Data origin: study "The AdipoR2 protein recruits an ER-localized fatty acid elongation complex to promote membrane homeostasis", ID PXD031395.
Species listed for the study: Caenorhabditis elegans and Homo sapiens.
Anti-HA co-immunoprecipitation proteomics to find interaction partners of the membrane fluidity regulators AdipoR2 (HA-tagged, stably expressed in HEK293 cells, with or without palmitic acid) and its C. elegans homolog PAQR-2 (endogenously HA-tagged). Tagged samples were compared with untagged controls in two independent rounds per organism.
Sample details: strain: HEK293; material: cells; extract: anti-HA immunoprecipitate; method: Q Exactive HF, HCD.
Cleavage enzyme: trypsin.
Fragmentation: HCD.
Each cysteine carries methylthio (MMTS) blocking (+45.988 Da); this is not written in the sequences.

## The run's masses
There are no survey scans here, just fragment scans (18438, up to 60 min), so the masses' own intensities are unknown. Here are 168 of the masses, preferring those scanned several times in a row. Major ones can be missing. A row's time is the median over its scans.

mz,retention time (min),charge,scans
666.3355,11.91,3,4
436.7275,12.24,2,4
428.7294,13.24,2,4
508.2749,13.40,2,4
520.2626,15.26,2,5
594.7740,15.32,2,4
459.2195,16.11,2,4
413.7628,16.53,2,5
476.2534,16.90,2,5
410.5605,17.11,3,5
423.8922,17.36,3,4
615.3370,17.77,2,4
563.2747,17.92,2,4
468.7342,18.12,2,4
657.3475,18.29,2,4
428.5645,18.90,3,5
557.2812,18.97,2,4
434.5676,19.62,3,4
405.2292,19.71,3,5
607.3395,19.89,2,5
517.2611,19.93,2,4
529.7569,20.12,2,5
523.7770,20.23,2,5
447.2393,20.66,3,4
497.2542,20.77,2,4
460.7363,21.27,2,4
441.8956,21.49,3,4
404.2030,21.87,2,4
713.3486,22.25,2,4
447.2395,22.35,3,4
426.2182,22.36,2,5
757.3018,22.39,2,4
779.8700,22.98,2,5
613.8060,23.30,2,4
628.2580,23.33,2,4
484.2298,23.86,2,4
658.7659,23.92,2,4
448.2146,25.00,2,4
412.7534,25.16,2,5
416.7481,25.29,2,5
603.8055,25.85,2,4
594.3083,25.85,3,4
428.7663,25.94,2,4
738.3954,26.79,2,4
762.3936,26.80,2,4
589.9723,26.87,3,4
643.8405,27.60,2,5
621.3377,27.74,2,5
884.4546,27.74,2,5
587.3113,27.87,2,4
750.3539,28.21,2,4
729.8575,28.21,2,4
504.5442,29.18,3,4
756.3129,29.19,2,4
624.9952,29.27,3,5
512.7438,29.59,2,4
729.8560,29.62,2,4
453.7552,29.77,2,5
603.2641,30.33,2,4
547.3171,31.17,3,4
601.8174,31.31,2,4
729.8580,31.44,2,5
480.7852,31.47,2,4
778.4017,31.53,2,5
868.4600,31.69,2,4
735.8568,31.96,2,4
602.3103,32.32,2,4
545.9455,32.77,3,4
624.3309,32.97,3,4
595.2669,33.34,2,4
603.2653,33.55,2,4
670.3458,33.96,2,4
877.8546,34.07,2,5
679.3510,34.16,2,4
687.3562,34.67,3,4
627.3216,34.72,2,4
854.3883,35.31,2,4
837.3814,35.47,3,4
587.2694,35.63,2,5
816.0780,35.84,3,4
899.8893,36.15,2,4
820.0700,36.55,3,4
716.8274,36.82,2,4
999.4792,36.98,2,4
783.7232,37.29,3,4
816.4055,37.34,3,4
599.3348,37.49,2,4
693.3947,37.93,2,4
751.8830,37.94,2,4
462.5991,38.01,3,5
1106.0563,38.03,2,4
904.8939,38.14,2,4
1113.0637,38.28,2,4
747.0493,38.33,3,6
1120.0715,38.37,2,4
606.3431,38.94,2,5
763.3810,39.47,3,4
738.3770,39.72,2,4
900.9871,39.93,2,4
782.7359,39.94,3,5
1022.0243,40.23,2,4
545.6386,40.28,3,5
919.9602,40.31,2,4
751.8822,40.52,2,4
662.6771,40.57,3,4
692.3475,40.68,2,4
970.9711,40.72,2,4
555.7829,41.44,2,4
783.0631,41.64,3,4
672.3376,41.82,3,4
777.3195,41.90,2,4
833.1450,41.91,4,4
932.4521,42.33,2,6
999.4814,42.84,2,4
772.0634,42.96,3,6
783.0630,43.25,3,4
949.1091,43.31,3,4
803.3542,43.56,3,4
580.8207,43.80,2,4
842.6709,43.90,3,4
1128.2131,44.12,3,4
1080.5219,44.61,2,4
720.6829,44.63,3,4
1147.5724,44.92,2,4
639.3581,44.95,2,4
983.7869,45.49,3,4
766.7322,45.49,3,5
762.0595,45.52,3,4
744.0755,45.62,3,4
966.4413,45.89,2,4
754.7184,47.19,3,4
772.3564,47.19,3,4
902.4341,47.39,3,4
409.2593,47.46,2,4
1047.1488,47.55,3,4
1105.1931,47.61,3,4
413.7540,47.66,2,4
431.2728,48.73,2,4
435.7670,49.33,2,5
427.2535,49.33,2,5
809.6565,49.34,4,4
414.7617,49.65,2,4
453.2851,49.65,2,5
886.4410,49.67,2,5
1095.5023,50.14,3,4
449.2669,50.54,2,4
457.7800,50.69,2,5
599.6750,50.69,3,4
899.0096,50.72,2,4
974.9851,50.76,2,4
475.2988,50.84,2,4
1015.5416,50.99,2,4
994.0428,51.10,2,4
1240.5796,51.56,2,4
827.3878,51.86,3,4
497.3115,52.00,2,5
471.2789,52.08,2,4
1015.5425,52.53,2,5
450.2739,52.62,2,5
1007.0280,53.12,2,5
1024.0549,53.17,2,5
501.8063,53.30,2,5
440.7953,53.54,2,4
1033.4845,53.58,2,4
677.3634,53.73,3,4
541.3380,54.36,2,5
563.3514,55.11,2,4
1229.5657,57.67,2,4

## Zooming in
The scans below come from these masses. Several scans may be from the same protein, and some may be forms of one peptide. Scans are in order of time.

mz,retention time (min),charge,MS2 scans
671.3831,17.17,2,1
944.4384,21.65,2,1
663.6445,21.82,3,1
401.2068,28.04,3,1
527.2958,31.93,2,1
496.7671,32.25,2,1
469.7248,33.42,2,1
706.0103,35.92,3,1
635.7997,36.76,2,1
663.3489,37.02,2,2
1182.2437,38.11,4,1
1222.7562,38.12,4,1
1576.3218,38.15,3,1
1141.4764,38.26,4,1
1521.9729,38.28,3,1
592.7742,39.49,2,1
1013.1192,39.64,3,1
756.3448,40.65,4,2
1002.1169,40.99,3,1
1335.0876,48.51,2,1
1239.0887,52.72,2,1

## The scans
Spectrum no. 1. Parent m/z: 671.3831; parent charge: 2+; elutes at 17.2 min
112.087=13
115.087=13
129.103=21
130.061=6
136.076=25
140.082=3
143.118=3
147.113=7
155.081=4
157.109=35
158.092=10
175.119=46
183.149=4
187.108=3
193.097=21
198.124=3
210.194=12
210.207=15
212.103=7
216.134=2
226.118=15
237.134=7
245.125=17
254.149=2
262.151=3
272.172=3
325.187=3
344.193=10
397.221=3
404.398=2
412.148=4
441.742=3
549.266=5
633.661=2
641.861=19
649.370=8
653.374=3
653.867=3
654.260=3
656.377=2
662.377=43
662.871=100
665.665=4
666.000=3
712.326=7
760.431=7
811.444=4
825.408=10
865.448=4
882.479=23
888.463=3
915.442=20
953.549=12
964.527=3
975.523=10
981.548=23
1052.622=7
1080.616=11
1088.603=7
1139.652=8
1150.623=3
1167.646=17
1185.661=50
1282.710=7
Suggested sequence: RPLSQATGAVVSR (99%)
Source protein: SH2 domain-containing protein 3A (SH2D3A, Q9BRG2)
Interpreted peaks:
- precursor-NH3^2+, 662.871
- y12, 1185.661
- y1, 175.119
- precursor-H2O^2+, 662.377
- y1-H2O, 157.109
- b10, 981.548
- b9, 882.479
- b12, 1167.646
- y2-NH3, 245.125
- imm R-NH3, 112.087
- a10, 953.549
- b11, 1080.616
- y1-NH3, 158.092
- y3-NH3, 344.193
- y10, 975.523
- a12, 1139.652
- y8, 760.431
- b2-NH3, 237.134
- a11, 1052.622
- y11, 1088.603
- b9-NH3, 865.448
- b8, 811.444
- b9^2+, 441.742
- VS internal, 187.108
- y2, 262.151
- b8-H2O^2+, 397.221
- b6, 653.374
- b10-NH3, 964.527
- b12-NH3, 1150.623

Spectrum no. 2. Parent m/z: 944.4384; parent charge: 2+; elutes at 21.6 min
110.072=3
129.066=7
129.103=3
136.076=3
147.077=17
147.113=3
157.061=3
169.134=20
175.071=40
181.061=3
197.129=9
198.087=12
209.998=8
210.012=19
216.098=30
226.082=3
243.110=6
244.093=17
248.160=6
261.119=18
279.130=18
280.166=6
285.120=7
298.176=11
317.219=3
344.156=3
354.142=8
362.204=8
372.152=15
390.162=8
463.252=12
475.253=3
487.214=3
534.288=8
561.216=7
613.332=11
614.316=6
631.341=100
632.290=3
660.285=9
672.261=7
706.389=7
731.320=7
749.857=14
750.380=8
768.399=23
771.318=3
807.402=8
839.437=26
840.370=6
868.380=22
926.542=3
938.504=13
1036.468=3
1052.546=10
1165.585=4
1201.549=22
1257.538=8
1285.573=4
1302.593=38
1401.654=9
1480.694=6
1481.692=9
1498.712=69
Suggested sequence: SSSQPVTCNVAHPATNTK (99%)
Interpreted peaks:
- y6, 631.341
- y14, 1498.712
- b2, 175.071
- y12, 1302.593
- SQ internal, 216.098
- y8, 839.437
- y7, 768.399
- y11, 1201.549
- PV-CO internal, 169.134
- b3-H2O, 244.093
- a2, 147.077
- b4-H2O, 372.152
- y14^2+, 749.857
- y9, 938.504
- SQ-H2O internal, 198.087
- y4, 463.252
- PVT internal, 298.176
- y6-H2O, 613.332
- y10, 1052.546
- y14-NH3, 1481.692
- PV internal, 197.129
- PVTCNV internal, 660.285
- y13, 1401.654
- b4, 390.162
- y3, 362.204
- y5, 534.288
- b12, 1257.538
- PVTCN internal, 561.216
- y6-NH3, 614.316
- PVT-H2O internal, 280.166
- y14-H2O, 1480.694
- y2, 248.160
- y12-NH3, 1285.573
- b2-H2O, 157.061
- b5, 487.214
- imm H, 110.072
- y1-H2O, 129.103
- y1, 147.113

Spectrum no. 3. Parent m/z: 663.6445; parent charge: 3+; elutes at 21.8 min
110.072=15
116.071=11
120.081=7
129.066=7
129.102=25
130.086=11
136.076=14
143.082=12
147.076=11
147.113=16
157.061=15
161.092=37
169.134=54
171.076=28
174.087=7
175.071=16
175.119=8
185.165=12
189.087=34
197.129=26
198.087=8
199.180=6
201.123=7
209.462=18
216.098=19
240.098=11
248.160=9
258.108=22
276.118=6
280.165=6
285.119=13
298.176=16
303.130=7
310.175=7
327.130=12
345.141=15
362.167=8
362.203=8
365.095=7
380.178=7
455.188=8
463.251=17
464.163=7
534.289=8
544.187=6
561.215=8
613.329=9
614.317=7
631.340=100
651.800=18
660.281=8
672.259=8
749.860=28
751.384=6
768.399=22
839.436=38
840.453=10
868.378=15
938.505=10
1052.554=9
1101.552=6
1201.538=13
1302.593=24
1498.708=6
Relative to scan 2, the neutral mass is about 101.05 Da heavier. Shared peaks include scan 2's y7, y8, y9, y10, y11, y12, y14 and y14^2+. Moved by the same mass: that scan's b2 to 276.118 (b3 here).
Suggested sequence: TSSSQPVTCNVAHPATNTK (99%)
Interpreted peaks:
- y6, 631.340
- PV-CO internal, 169.134
- y8, 839.436
- a2, 161.092
- b2, 189.087
- b2-H2O, 171.076
- y14^2+, 749.860
- PV internal, 197.129
- y1-H2O, 129.102
- y12, 1302.593
- y7, 768.399
- b3-H2O, 258.108
- SQ internal, 216.098
- y12^2+, 651.800
- y4, 463.251
- SS internal, 175.071
- PVT internal, 298.176
- y1, 147.113
- SS-H2O internal, 157.061
- imm H, 110.072
- b4-H2O, 345.141
- y11, 1201.538
- SSQ-H2O internal, 285.119
- y2-NH3^2+, 116.071
- SS-CO internal, 147.076
- y1-NH3, 130.086
- y9, 938.505
- y2, 248.160
- y10, 1052.554
- y6-H2O, 613.329
- PVTCN internal, 561.215
- y5, 534.289
- PVTCNV internal, 660.281
- y3, 362.203
- SQ-H2O internal, 198.087
- y6-NH3, 614.317
- TCN internal, 365.095
- SSQ internal, 303.130
- VT internal, 201.123
- VTCN internal, 464.163
- PVT-H2O internal, 280.165
- b3, 276.118
- y14, 1498.708

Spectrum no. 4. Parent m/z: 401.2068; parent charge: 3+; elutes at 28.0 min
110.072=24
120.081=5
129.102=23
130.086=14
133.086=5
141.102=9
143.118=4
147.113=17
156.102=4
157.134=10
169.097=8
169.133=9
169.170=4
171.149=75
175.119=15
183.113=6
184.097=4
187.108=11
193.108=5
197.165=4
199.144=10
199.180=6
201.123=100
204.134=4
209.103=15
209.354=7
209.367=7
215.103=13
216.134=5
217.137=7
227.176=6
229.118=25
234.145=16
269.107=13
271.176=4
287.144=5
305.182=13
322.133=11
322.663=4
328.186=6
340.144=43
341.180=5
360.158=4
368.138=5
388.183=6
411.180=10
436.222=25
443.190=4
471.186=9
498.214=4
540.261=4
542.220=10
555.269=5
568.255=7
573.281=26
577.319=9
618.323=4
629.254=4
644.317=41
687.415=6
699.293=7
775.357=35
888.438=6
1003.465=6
Suggested sequence: VVDLMAHMASK (99%)
Source protein: Glyceraldehyde-3-phosphate dehydrogenase (GAPDH, P04406)
Interpreted peaks:
- DL-CO internal, 201.123
- a2, 171.149
- MAH internal, 340.144
- y6, 644.317
- y7, 775.357
- y5, 573.281
- DL internal, 229.118
- y4, 436.222
- imm H, 110.072
- y1-H2O, 129.102
- y1, 147.113
- y2, 234.145
- AH internal, 209.103
- y1-NH3, 130.086
- VD internal, 215.103
- y3, 305.182
- HM internal, 269.107
- VD-CO internal, 187.108
- AHMA internal, 411.180
- b2, 199.144
- MAHM internal, 471.186
- y9, 1003.465
- y8, 888.438
- y7^2+, 388.183
- VDL internal, 328.186
- y2-H2O, 216.134
- y5-H2O, 555.269
- y5^2+, 287.144
- DLM internal, 360.158
- y6^2+, 322.663

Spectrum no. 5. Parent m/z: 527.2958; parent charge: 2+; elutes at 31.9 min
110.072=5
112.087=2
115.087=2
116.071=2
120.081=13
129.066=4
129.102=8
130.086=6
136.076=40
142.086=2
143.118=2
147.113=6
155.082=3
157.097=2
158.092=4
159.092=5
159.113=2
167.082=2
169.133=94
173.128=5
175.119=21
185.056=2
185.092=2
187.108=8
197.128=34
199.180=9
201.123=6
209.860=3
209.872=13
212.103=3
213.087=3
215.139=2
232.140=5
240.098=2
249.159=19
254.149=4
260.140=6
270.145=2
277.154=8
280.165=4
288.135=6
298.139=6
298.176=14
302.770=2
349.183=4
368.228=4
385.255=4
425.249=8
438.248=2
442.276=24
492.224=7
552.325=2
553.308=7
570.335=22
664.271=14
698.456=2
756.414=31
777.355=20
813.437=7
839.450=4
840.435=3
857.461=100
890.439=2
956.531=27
Suggested sequence: PVTWQGPLR (99%)
Source protein: SH2 domain-containing protein 3A (SH2D3A, Q9BRG2)
Interpreted peaks:
- y7, 857.461
- a2, 169.133
- b2, 197.128
- y6, 756.414
- y8, 956.531
- y4, 442.276
- y5, 570.335
- y1, 175.119
- b3, 298.176
- y4-NH3, 425.249
- y5-NH3^2+, 277.154
- y5-NH3, 553.308
- TW internal, 288.135
- VT internal, 201.123
- TW-CO internal, 260.140
- VT-CO internal, 173.128
- imm W, 159.092
- b3-H2O, 280.165
- y1-NH3, 158.092
- y3-NH3, 368.228
- y3, 385.255
- y7-H2O, 839.450
- GP internal, 155.082
- y7-NH3, 840.435
- imm R-NH3, 112.087

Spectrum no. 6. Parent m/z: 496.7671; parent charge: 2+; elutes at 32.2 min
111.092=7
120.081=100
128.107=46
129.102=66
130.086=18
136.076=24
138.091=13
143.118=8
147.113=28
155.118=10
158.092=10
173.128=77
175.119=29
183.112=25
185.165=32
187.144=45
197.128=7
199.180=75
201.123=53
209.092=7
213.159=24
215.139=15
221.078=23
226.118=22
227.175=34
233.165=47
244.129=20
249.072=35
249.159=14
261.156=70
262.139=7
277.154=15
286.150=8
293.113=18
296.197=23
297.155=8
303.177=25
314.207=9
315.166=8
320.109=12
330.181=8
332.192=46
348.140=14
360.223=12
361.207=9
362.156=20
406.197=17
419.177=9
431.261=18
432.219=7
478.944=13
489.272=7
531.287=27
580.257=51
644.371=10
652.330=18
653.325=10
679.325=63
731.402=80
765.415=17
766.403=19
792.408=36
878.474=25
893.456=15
Suggested sequence: VTIVCVANK (99%)
Interpreted peaks:
- a2, 173.128
- y2, 261.156
- y1-H2O, 129.102
- y6, 679.325
- b2, 201.123
- y5, 580.257
- y3, 332.192
- y7, 792.408
- y1, 147.113
- b2-H2O, 183.112
- b3-H2O, 296.197
- IVC internal, 362.156
- y2-NH3, 244.129
- y1-NH3, 130.086
- y4, 431.261
- y8, 893.456
- VCV internal, 348.140
- CVA internal, 320.109
- VCVA internal, 419.177
- b3, 314.207
- y3-NH3, 315.166

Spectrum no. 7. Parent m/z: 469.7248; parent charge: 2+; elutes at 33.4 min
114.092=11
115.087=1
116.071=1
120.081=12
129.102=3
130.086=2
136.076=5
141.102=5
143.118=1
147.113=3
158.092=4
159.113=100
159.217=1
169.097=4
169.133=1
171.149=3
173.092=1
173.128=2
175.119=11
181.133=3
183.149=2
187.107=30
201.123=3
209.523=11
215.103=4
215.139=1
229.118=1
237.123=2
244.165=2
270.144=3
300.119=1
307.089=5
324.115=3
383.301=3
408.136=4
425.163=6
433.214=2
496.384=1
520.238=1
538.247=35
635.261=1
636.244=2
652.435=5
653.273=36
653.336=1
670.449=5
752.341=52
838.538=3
Suggested sequence: SVVDLTCR (99%)
Source protein: Glyceraldehyde-3-phosphate dehydrogenase (GAPDH, P04406) (or a close relative)
Interpreted peaks:
- a2, 159.113
- y6, 752.341
- y5, 653.273
- y4, 538.247
- b2, 187.107
- y1, 175.119
- y3, 425.163
- y2-NH3, 307.089
- y3-NH3, 408.136
- VD internal, 215.103
- b2-H2O, 169.097
- y1-NH3, 158.092
- DL-CO internal, 201.123
- y2, 324.115
- y5-NH3, 636.244
- LT internal, 215.139
- y5-H2O, 635.261
- DL internal, 229.118
- y4-H2O, 520.238

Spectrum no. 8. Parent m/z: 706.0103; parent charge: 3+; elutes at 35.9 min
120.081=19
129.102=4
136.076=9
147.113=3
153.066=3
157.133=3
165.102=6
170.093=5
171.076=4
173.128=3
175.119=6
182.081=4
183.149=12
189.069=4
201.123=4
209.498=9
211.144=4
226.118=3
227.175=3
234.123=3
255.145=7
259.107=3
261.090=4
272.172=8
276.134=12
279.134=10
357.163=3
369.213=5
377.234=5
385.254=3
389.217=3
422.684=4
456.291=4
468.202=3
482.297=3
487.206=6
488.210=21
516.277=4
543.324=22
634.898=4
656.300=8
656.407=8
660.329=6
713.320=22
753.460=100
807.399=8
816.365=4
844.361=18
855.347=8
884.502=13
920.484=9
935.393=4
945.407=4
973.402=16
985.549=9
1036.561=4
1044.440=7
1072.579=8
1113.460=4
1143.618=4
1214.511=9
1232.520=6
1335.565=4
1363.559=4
Suggested sequence: SREDPAGMEASTMPISALPR (99%)
Source protein: SH2 domain-containing protein 3A (SH2D3A, Q9BRG2)
Interpreted peaks:
- y7, 753.460
- b7, 713.320
- y5, 543.324
- b4, 488.210
- b8, 844.361
- b9, 973.402
- y8, 884.502
- PI-CO internal, 183.149
- y9, 985.549
- b12-H2O, 1214.511
- b6, 656.300
- y2, 272.172
- y6, 656.407
- y10, 1072.579
- b10, 1044.440
- y2-NH3, 255.145
- y1, 175.119
- b9^2+, 487.206
- b12, 1232.520
- y7^2+, 377.234
- PISA internal, 369.213
- b8^2+, 422.684
- b11-H2O, 1113.460
- IS internal, 201.123
- a13, 1335.565
- a8, 816.365
- b13, 1363.559
- y11, 1143.618
- ME internal, 261.090
- a9, 945.407
- y4, 456.291
- PI internal, 211.144
- GM internal, 189.069
- IS-CO internal, 173.128
- PISAL internal, 482.297
- y3, 385.254
- b7^2+, 357.163
- PAG internal, 226.118

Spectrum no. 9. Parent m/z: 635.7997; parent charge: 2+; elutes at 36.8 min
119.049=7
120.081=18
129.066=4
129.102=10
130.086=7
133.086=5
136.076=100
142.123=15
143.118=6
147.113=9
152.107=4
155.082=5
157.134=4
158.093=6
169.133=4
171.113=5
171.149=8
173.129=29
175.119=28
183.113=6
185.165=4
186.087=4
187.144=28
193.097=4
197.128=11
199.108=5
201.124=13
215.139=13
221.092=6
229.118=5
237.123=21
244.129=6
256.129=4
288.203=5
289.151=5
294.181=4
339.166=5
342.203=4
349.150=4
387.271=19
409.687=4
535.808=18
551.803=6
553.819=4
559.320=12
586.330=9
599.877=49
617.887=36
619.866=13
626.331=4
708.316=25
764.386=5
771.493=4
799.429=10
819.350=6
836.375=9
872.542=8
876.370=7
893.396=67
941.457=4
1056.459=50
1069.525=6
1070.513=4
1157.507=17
Suggested sequence: ITYGQCGDVLR (99%)
Source protein: Myosin light chain 3 (MYL3, P08590) (or a close relative)
Interpreted peaks:
- imm Y, 136.076
- y8, 893.396
- y9, 1056.459
- y1, 175.119
- a2, 187.144
- y6, 708.316
- y3, 387.271
- y10, 1157.507
- b2, 215.139
- y5, 559.320
- b2-H2O, 197.128
- y7, 836.375
- y8-NH3, 876.370
- y7-NH3, 819.350
- YG internal, 221.092
- y1-NH3, 158.093
- y2, 288.203
- YG-CO internal, 193.097
- YGQ internal, 349.150
- GQ internal, 186.087
- y7-H2O^2+, 409.687

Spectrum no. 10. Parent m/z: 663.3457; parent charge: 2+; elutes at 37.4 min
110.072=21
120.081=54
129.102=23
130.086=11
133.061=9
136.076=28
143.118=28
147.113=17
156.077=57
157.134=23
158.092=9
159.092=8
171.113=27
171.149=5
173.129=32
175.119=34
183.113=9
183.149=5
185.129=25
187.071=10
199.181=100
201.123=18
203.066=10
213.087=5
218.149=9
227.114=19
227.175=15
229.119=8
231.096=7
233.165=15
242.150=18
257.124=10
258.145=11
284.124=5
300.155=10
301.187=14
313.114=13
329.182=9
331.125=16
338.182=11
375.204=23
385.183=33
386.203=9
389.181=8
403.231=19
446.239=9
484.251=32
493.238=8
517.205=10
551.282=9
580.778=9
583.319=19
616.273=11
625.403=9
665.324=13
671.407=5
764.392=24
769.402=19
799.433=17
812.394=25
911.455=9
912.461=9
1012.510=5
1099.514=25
Suggested sequence: LAETVFNFQEK (90%)
Source protein: Cytoplasmic dynein 1 heavy chain 1 (DYNC1H1, Q14204)
Interpreted peaks:
- imm F, 120.081
- b2, 185.129
- y6, 812.394
- a2, 157.134
- y1-H2O, 129.102
- y1, 147.113
- y5, 665.324
- y1-NH3, 130.086
- y2-H2O, 258.145
- y7 iso1, 912.461
- y4, 551.282
- y3-H2O, 386.203
- y7, 911.455
- y8, 1012.510

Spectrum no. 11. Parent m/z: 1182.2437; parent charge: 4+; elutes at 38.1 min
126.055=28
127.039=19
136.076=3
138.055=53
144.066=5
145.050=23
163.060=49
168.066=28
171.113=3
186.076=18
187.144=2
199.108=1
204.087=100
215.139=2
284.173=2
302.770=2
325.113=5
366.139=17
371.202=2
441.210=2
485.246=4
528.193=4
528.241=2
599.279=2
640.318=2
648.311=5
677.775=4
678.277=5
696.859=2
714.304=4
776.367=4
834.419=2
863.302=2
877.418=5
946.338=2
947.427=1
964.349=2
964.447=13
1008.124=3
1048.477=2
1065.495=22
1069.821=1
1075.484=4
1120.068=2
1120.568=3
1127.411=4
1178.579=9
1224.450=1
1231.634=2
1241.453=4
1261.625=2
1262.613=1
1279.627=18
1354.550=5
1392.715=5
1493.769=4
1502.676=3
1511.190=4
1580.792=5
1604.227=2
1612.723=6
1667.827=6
Suggested sequence: TPQNSADCTYN(HexNAc2Hex8)LSSTLTLTSTQYNSHK selected as M+2 (90%)
Interpreted peaks:
- HexNAc, 204.087
- HexNAc fragment, 138.055
- HexNAc-2H2O, 168.066
- y9, 1065.495
- HexNAc-H2O, 186.076
- y11, 1279.627
- HexHexNAc, 366.139
- y8, 964.447
- y10, 1178.579
- y15, 1667.827
- Y1^2+, 1612.723
- HexNAc fragment, 144.066
- y12, 1392.715
- y7, 877.418
- y14, 1580.792
- b12, 1354.550
- y5, 648.311
- b7, 714.304
- Y0^2+, 1511.190
- y4, 485.246
- b10, 1127.411
- y6, 776.367
- Y1^3+, 1075.484
- b11, 1241.453
- y13, 1493.769
- Hex2HexNAc, 528.193
- a2, 171.113
- imm Y, 136.076
- b4, 441.210
- b6, 599.279
- b5, 528.241
- y3, 371.202
- y11^2+, 640.318
- b9, 964.349
- b8, 863.302
- TL-CO internal, 187.144
- y12^2+, 696.859
- y15^2+, 834.419
- TL internal, 215.139
- y9-NH3, 1048.477
- y11-H2O, 1261.625
- b9-H2O, 946.338
- y2, 284.173
- y11-NH3, 1262.613
- b2, 199.108
- y8-NH3, 947.427

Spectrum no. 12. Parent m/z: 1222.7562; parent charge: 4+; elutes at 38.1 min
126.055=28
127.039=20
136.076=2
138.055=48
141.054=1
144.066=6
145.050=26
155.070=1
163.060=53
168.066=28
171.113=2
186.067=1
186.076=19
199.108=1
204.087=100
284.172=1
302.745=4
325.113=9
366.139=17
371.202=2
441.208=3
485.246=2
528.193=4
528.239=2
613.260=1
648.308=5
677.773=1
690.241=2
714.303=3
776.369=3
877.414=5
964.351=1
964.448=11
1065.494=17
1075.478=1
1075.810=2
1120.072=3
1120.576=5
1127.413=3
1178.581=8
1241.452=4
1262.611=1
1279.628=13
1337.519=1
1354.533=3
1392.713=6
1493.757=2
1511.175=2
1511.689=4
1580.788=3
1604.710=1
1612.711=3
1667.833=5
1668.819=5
Suggested sequence: TPQNSADCTYN(HexNAc2Hex9)LSSTLTLTSTQYNSHK selected as M+2 (90%)
Interpreted peaks:
- HexNAc, 204.087
- HexNAc fragment, 138.055
- HexNAc-2H2O, 168.066
- HexNAc-H2O, 186.076
- y9, 1065.494
- HexHexNAc, 366.139
- y11, 1279.628
- y8, 964.448
- y10, 1178.581
- HexNAc fragment, 144.066
- y12, 1392.713
- y5, 648.308
- y7, 877.414
- y15, 1667.833
- Y0^2+ iso1, 1511.689
- Hex2HexNAc, 528.193
- b11, 1241.452
- y14, 1580.788
- Y1^2+, 1612.711
- y6, 776.369
- b10, 1127.413
- b7, 714.303
- b12, 1354.533
- b4, 441.208
- Y1^3+ iso1, 1075.810
- y3, 371.202
- imm Y, 136.076
- y4, 485.246
- a2, 171.113
- y13, 1493.757
- Y0^2+, 1511.175
- b5, 528.239
- b9, 964.351
- b2, 199.108
- y11-NH3, 1262.611
- PQNSAD internal, 613.260
- Y1^3+, 1075.478
- y2, 284.172
- b12-NH3, 1337.519

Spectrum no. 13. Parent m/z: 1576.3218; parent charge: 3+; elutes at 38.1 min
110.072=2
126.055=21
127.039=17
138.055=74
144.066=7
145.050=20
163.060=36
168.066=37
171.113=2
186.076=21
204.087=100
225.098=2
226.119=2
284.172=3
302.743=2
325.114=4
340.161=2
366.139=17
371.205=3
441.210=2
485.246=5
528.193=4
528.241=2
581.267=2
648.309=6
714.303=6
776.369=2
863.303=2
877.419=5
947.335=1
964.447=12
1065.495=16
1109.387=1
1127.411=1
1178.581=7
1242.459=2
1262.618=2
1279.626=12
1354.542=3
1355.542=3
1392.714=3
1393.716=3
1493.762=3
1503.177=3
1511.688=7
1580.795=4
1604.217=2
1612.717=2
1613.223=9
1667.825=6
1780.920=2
Suggested sequence: no confident match

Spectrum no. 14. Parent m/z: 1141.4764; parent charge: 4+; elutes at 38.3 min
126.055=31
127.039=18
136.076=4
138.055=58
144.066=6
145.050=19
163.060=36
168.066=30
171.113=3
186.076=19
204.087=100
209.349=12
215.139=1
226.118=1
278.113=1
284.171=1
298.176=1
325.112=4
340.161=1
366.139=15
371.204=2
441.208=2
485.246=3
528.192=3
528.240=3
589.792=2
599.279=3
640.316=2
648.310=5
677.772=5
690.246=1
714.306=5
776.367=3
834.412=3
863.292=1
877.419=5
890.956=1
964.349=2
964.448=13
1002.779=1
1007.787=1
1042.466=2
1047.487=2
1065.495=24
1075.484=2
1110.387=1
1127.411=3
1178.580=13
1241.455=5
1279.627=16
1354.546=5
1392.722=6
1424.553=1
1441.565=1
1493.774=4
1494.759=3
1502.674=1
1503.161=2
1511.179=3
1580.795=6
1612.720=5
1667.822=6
Suggested sequence: TPQNSADCTYN(HexNAc2Hex7)LSSTLTLTSTQYNSHK selected as M+1 (90%)
Interpreted peaks:
- HexNAc, 204.087
- HexNAc fragment, 138.055
- HexNAc-2H2O, 168.066
- y9, 1065.495
- HexNAc-H2O, 186.076
- y11, 1279.627
- HexHexNAc, 366.139
- y8, 964.448
- y10, 1178.580
- y15, 1667.822
- y14, 1580.795
- HexNAc fragment, 144.066
- y12, 1392.722
- y7, 877.419
- y5, 648.310
- b7, 714.306
- b12, 1354.546
- Y1^2+, 1612.720
- b11, 1241.455
- imm Y, 136.076
- Y0^2+, 1511.179
- y4, 485.246
- b5, 528.240
- Hex2HexNAc, 528.192
- a2, 171.113
- b10, 1127.411
- b6, 599.279
- y6, 776.367
- y15^2+, 834.412
- b4, 441.208
- Y1^3+, 1075.484
- y11^2+, 640.316
- y3, 371.204
- b9, 964.349
- y10^2+, 589.792
- y9-H2O, 1047.487
- TL internal, 215.139
- PQN internal, 340.161
- b13, 1441.565
- b10-NH3, 1110.387
- y16^2+, 890.956
- PQ internal, 226.118
- YN internal, 278.113
- Y0^3+, 1007.787
- y2, 284.171
- b13-NH3, 1424.553

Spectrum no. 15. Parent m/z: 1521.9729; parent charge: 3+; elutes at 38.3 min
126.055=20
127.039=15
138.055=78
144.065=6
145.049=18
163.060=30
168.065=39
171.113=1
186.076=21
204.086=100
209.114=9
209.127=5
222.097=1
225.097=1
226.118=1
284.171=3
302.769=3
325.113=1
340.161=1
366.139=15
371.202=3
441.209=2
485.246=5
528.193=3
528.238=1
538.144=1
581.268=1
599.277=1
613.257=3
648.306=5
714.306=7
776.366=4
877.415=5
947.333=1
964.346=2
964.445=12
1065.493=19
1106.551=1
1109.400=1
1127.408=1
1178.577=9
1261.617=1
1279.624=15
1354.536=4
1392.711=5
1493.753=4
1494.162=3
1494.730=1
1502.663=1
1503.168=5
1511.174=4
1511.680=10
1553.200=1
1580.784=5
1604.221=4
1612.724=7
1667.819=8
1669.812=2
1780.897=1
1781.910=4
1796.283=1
Suggested sequence: TPQNSADCTYN(HexNAc2Hex7)LSSTLTLTSTQYNSHK selected as M+2 (90%)
Interpreted peaks:
- HexNAc, 204.086
- HexNAc fragment, 138.055
- HexNAc-2H2O, 168.065
- HexNAc-H2O, 186.076
- y9, 1065.493
- y11, 1279.624
- HexHexNAc, 366.139
- y8, 964.445
- Y0^2+ iso1, 1511.680
- y10, 1178.577
- y15, 1667.819
- b7, 714.306
- Y1^2+, 1612.724
- HexNAc fragment, 144.065
- y7, 877.415
- y12, 1392.711
- y14, 1580.784
- y5, 648.306
- y4, 485.246
- Y0^2+, 1511.174
- y16 iso1, 1781.910
- y6, 776.366
- b12, 1354.536
- y13, 1493.753
- Hex2HexNAc, 528.193
- PQNSAD internal, 613.257
- y3, 371.202
- y2, 284.171
- b4, 441.209
- b9, 964.346
- b5, 528.238
- a2, 171.113
- b10-H2O, 1109.400
- PQN internal, 340.161
- b6, 599.277
- b10, 1127.408
- y16, 1780.897
- y11-H2O, 1261.617
- PQ internal, 226.118
- b6-H2O, 581.268
- SH internal, 225.097

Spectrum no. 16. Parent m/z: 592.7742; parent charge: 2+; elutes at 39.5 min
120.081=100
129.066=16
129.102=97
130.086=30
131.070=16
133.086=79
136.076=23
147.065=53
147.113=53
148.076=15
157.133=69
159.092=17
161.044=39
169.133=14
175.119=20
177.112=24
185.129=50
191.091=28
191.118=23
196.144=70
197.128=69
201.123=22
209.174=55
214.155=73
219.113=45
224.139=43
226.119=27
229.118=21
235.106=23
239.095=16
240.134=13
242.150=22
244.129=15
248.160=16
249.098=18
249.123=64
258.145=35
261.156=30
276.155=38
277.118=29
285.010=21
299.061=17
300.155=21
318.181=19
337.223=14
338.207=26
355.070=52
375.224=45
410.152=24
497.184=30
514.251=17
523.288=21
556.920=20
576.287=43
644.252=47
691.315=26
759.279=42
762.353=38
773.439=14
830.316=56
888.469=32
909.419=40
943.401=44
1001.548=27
Suggested sequence: QLLADFSCNK (99%)
Source protein: Protein-glutamine gamma-glutamyltransferase E (TGM3, Q08188)
Interpreted peaks:
- imm F, 120.081
- y1-H2O, 129.102
- a2, 214.155
- y7, 830.316
- y1, 147.113
- y5, 644.252
- y8, 943.401
- b2-H2O, 224.139
- y6, 759.279
- y1-NH3, 130.086
- y2, 261.156
- y4, 497.184
- b3-NH3, 338.207
- y3, 410.152
- b2, 242.150
- b5-H2O, 523.288
- LAD internal, 300.155
- y2-NH3, 244.129
- b3-H2O, 337.223

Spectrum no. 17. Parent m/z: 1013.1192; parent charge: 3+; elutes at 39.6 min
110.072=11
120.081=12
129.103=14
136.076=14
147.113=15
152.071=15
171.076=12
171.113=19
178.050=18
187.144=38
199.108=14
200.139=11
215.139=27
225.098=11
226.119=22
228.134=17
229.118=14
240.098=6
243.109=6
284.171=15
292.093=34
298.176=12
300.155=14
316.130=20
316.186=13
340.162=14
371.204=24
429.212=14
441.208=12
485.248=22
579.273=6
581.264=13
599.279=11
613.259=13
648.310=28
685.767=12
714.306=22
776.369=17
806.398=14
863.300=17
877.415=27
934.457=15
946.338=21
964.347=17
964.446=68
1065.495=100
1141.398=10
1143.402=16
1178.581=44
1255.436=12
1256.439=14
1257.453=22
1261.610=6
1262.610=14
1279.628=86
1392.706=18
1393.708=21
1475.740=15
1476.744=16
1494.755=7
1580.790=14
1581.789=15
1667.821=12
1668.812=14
Suggested sequence: unassigned

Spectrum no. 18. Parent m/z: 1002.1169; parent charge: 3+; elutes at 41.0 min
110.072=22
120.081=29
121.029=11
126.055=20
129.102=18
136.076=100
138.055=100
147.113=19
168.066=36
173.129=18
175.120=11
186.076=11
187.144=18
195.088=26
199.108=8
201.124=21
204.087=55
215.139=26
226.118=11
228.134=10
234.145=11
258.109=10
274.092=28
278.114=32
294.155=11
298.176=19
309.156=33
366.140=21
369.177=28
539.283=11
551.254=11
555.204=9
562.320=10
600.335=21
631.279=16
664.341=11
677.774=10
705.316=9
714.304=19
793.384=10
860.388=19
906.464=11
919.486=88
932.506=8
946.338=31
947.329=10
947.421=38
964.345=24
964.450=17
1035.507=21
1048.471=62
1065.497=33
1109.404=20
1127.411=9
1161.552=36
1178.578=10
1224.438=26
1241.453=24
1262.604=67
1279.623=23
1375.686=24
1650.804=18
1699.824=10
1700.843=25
Suggested sequence: no peptide assigned

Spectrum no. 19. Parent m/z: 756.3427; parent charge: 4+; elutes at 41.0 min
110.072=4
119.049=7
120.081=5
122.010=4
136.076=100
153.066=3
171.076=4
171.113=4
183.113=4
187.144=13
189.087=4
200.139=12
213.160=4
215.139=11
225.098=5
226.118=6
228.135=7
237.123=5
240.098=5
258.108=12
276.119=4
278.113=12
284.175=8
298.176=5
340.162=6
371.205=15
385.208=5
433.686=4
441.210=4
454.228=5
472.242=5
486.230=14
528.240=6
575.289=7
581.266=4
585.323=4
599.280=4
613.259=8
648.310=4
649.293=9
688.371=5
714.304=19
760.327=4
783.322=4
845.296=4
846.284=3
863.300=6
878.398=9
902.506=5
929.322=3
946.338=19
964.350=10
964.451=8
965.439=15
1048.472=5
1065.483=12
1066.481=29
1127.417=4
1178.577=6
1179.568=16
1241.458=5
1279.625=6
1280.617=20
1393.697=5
Suggested sequence: TPQNSADCTYNLSSTLTLTSTQYN(deam)SHK (98%)
Interpreted peaks:
- imm Y, 136.076
- y9, 1066.481
- y11, 1280.617
- b7, 714.304
- b9-H2O, 946.338
- y10, 1179.568
- y8, 965.439
- y3, 371.205
- y4, 486.230
- TL-CO internal, 187.144
- YN internal, 278.113
- NL-CO internal, 200.139
- SST-H2O internal, 258.108
- TL internal, 215.139
- b9, 964.350
- y7, 878.398
- y5, 649.293
- PQNSAD internal, 613.259
- y2, 284.175
- NL internal, 228.135
- b8, 863.300
- PQ internal, 226.118
- b5, 528.240
- PQN internal, 340.162
- y9-H2O, 1048.472
- b11, 1241.458
- SH internal, 225.098
- y12, 1393.697
- a2, 171.113
- b4, 441.210
- imm H, 110.072
- SST internal, 276.119
- ST-H2O internal, 171.076
- b10, 1127.417
- y6-NH3, 760.327
- ST internal, 189.087
- b6-H2O, 581.266
- b6, 599.280
- b8-H2O, 845.296
- b8-NH3, 846.284

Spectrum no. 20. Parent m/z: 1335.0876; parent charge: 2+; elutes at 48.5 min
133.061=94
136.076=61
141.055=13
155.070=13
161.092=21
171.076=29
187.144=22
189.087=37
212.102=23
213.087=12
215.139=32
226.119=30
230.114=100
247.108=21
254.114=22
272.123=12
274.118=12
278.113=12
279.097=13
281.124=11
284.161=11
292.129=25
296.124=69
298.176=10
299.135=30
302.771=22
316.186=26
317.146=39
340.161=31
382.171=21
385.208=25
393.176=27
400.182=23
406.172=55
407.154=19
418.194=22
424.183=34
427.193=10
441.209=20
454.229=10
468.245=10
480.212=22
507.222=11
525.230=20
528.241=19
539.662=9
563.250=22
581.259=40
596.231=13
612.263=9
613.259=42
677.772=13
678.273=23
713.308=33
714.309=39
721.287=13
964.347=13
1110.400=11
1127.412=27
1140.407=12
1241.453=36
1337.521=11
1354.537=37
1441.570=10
Against scan 19, this peptide measures about 353.18 Da lighter. The peaks in common include that scan's b4, b5, b7, b9, b10 and b11. Shifted by that mass: that scan's y7 to 525.230 (y4 here), y8 to 612.263 (y5 here), y9 to 713.308 (y6 here).
Suggested sequence: TPQNSADCTYNLSSTLTLTSTQYN (98%)
Interpreted peaks:
- y1, 133.061
- y2, 296.124
- imm Y, 136.076
- y3-H2O, 406.172
- PQNSAD internal, 613.259
- b7, 714.309
- STQ internal, 317.146
- b12, 1354.537
- b11, 1241.453
- y3, 424.183
- y6, 713.308
- PQN internal, 340.161
- STQ-H2O internal, 299.135
- TQY internal, 393.176
- b10, 1127.412
- TLT internal, 316.186
- TSTQ internal, 418.194
- STQY internal, 480.212
- b4, 441.209
- y4, 525.230
- y3-NH3, 407.154
- b5, 528.241
- b9, 964.347
- y2-NH3, 279.097
- y2-H2O, 278.113
- y4-H2O, 507.222
- b12-NH3, 1337.521
- b13, 1441.570
- TLT-H2O internal, 298.176
- PQNS internal, 427.193
- y5, 612.263

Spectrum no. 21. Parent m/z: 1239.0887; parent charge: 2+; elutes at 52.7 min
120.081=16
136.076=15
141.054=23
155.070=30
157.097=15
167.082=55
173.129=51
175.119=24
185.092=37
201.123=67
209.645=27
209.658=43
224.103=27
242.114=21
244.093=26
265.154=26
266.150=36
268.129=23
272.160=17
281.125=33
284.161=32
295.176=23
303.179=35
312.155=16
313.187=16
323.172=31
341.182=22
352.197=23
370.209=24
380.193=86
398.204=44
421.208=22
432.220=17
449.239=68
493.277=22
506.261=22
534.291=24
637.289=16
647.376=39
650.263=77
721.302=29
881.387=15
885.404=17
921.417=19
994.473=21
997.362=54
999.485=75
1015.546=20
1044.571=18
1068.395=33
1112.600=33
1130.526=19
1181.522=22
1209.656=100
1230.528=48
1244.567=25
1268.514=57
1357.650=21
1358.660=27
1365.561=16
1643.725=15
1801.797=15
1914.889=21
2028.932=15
Suggested sequence: TVAPSTCSKPTCPPPELLGGPSVF (99%)
Interpreted peaks:
- y12, 1209.656
- PSTCSK internal, 650.263
- y4, 449.239
- b2, 201.123
- b12, 1268.514
- a2, 173.129
- PPPELL internal, 647.376
- PSV-H2O internal, 266.150
- y11, 1112.600
- PSV internal, 284.161
- GPS-H2O internal, 224.103
- y2, 265.154
- PPPEL internal, 534.291
- SKP-H2O internal, 295.176
- y5, 506.261
- GPSV internal, 341.182
- PPPE internal, 421.208
- b18, 1914.889
- GPS internal, 242.114
- y10, 1015.546
- b9, 921.417
- b3, 272.160
- b13, 1365.561
- imm F, 120.081
- SKP internal, 313.187
- b17, 1801.797
- b20, 2028.932

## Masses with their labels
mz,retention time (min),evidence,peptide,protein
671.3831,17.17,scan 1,RPLSQATGAVVSR,SH2D3A
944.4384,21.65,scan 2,SSSQPVTCNVAHPATNTK,-
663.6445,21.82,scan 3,TSSSQPVTCNVAHPATNTK,-
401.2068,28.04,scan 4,VVDLMAHMASK,GAPDH
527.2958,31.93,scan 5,PVTWQGPLR,SH2D3A
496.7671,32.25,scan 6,VTIVCVANK,-
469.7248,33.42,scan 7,SVVDLTCR,GAPDH (or a close relative)
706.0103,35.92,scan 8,SREDPAGMEASTMPISALPR,SH2D3A
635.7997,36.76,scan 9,ITYGQCGDVLR,MYL3 (or a close relative)
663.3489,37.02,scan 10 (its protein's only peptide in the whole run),LAETVFNFQEK,DYNC1H1 (rests on one peptide)
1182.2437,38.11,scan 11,TPQNSADCTYN(HexNAc2Hex8)LSSTLTLTSTQYNSHK selected as M+2,-
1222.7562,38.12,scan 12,TPQNSADCTYN(HexNAc2Hex9)LSSTLTLTSTQYNSHK selected as M+2,-
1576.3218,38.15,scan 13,not assigned,-
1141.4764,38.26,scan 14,TPQNSADCTYN(HexNAc2Hex7)LSSTLTLTSTQYNSHK selected as M+1,-
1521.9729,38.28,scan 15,TPQNSADCTYN(HexNAc2Hex7)LSSTLTLTSTQYNSHK selected as M+2,-
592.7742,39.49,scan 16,QLLADFSCNK,TGM3
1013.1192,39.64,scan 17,not assigned,-
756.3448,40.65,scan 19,TPQNSADCTYNLSSTLTLTSTQYN(deam)SHK,-
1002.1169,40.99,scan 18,not assigned,-
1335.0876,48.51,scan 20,TPQNSADCTYNLSSTLTLTSTQYN,-
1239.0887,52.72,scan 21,TVAPSTCSKPTCPPPELLGGPSVF,-

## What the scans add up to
- Scans 1, 5 and 8: 3 peptides of SH2 domain-containing protein 3A (SH2D3A, Q9BRG2). These scans cover residues 100-121 and 158-177 of its 576 residues.
- Scans 4 and 7: 2 peptides of Glyceraldehyde-3-phosphate dehydrogenase (GAPDH, P04406). These scans cover residues 241-248 and 324-334 of its 335 residues. 1 of the peptides could also come from a close relative.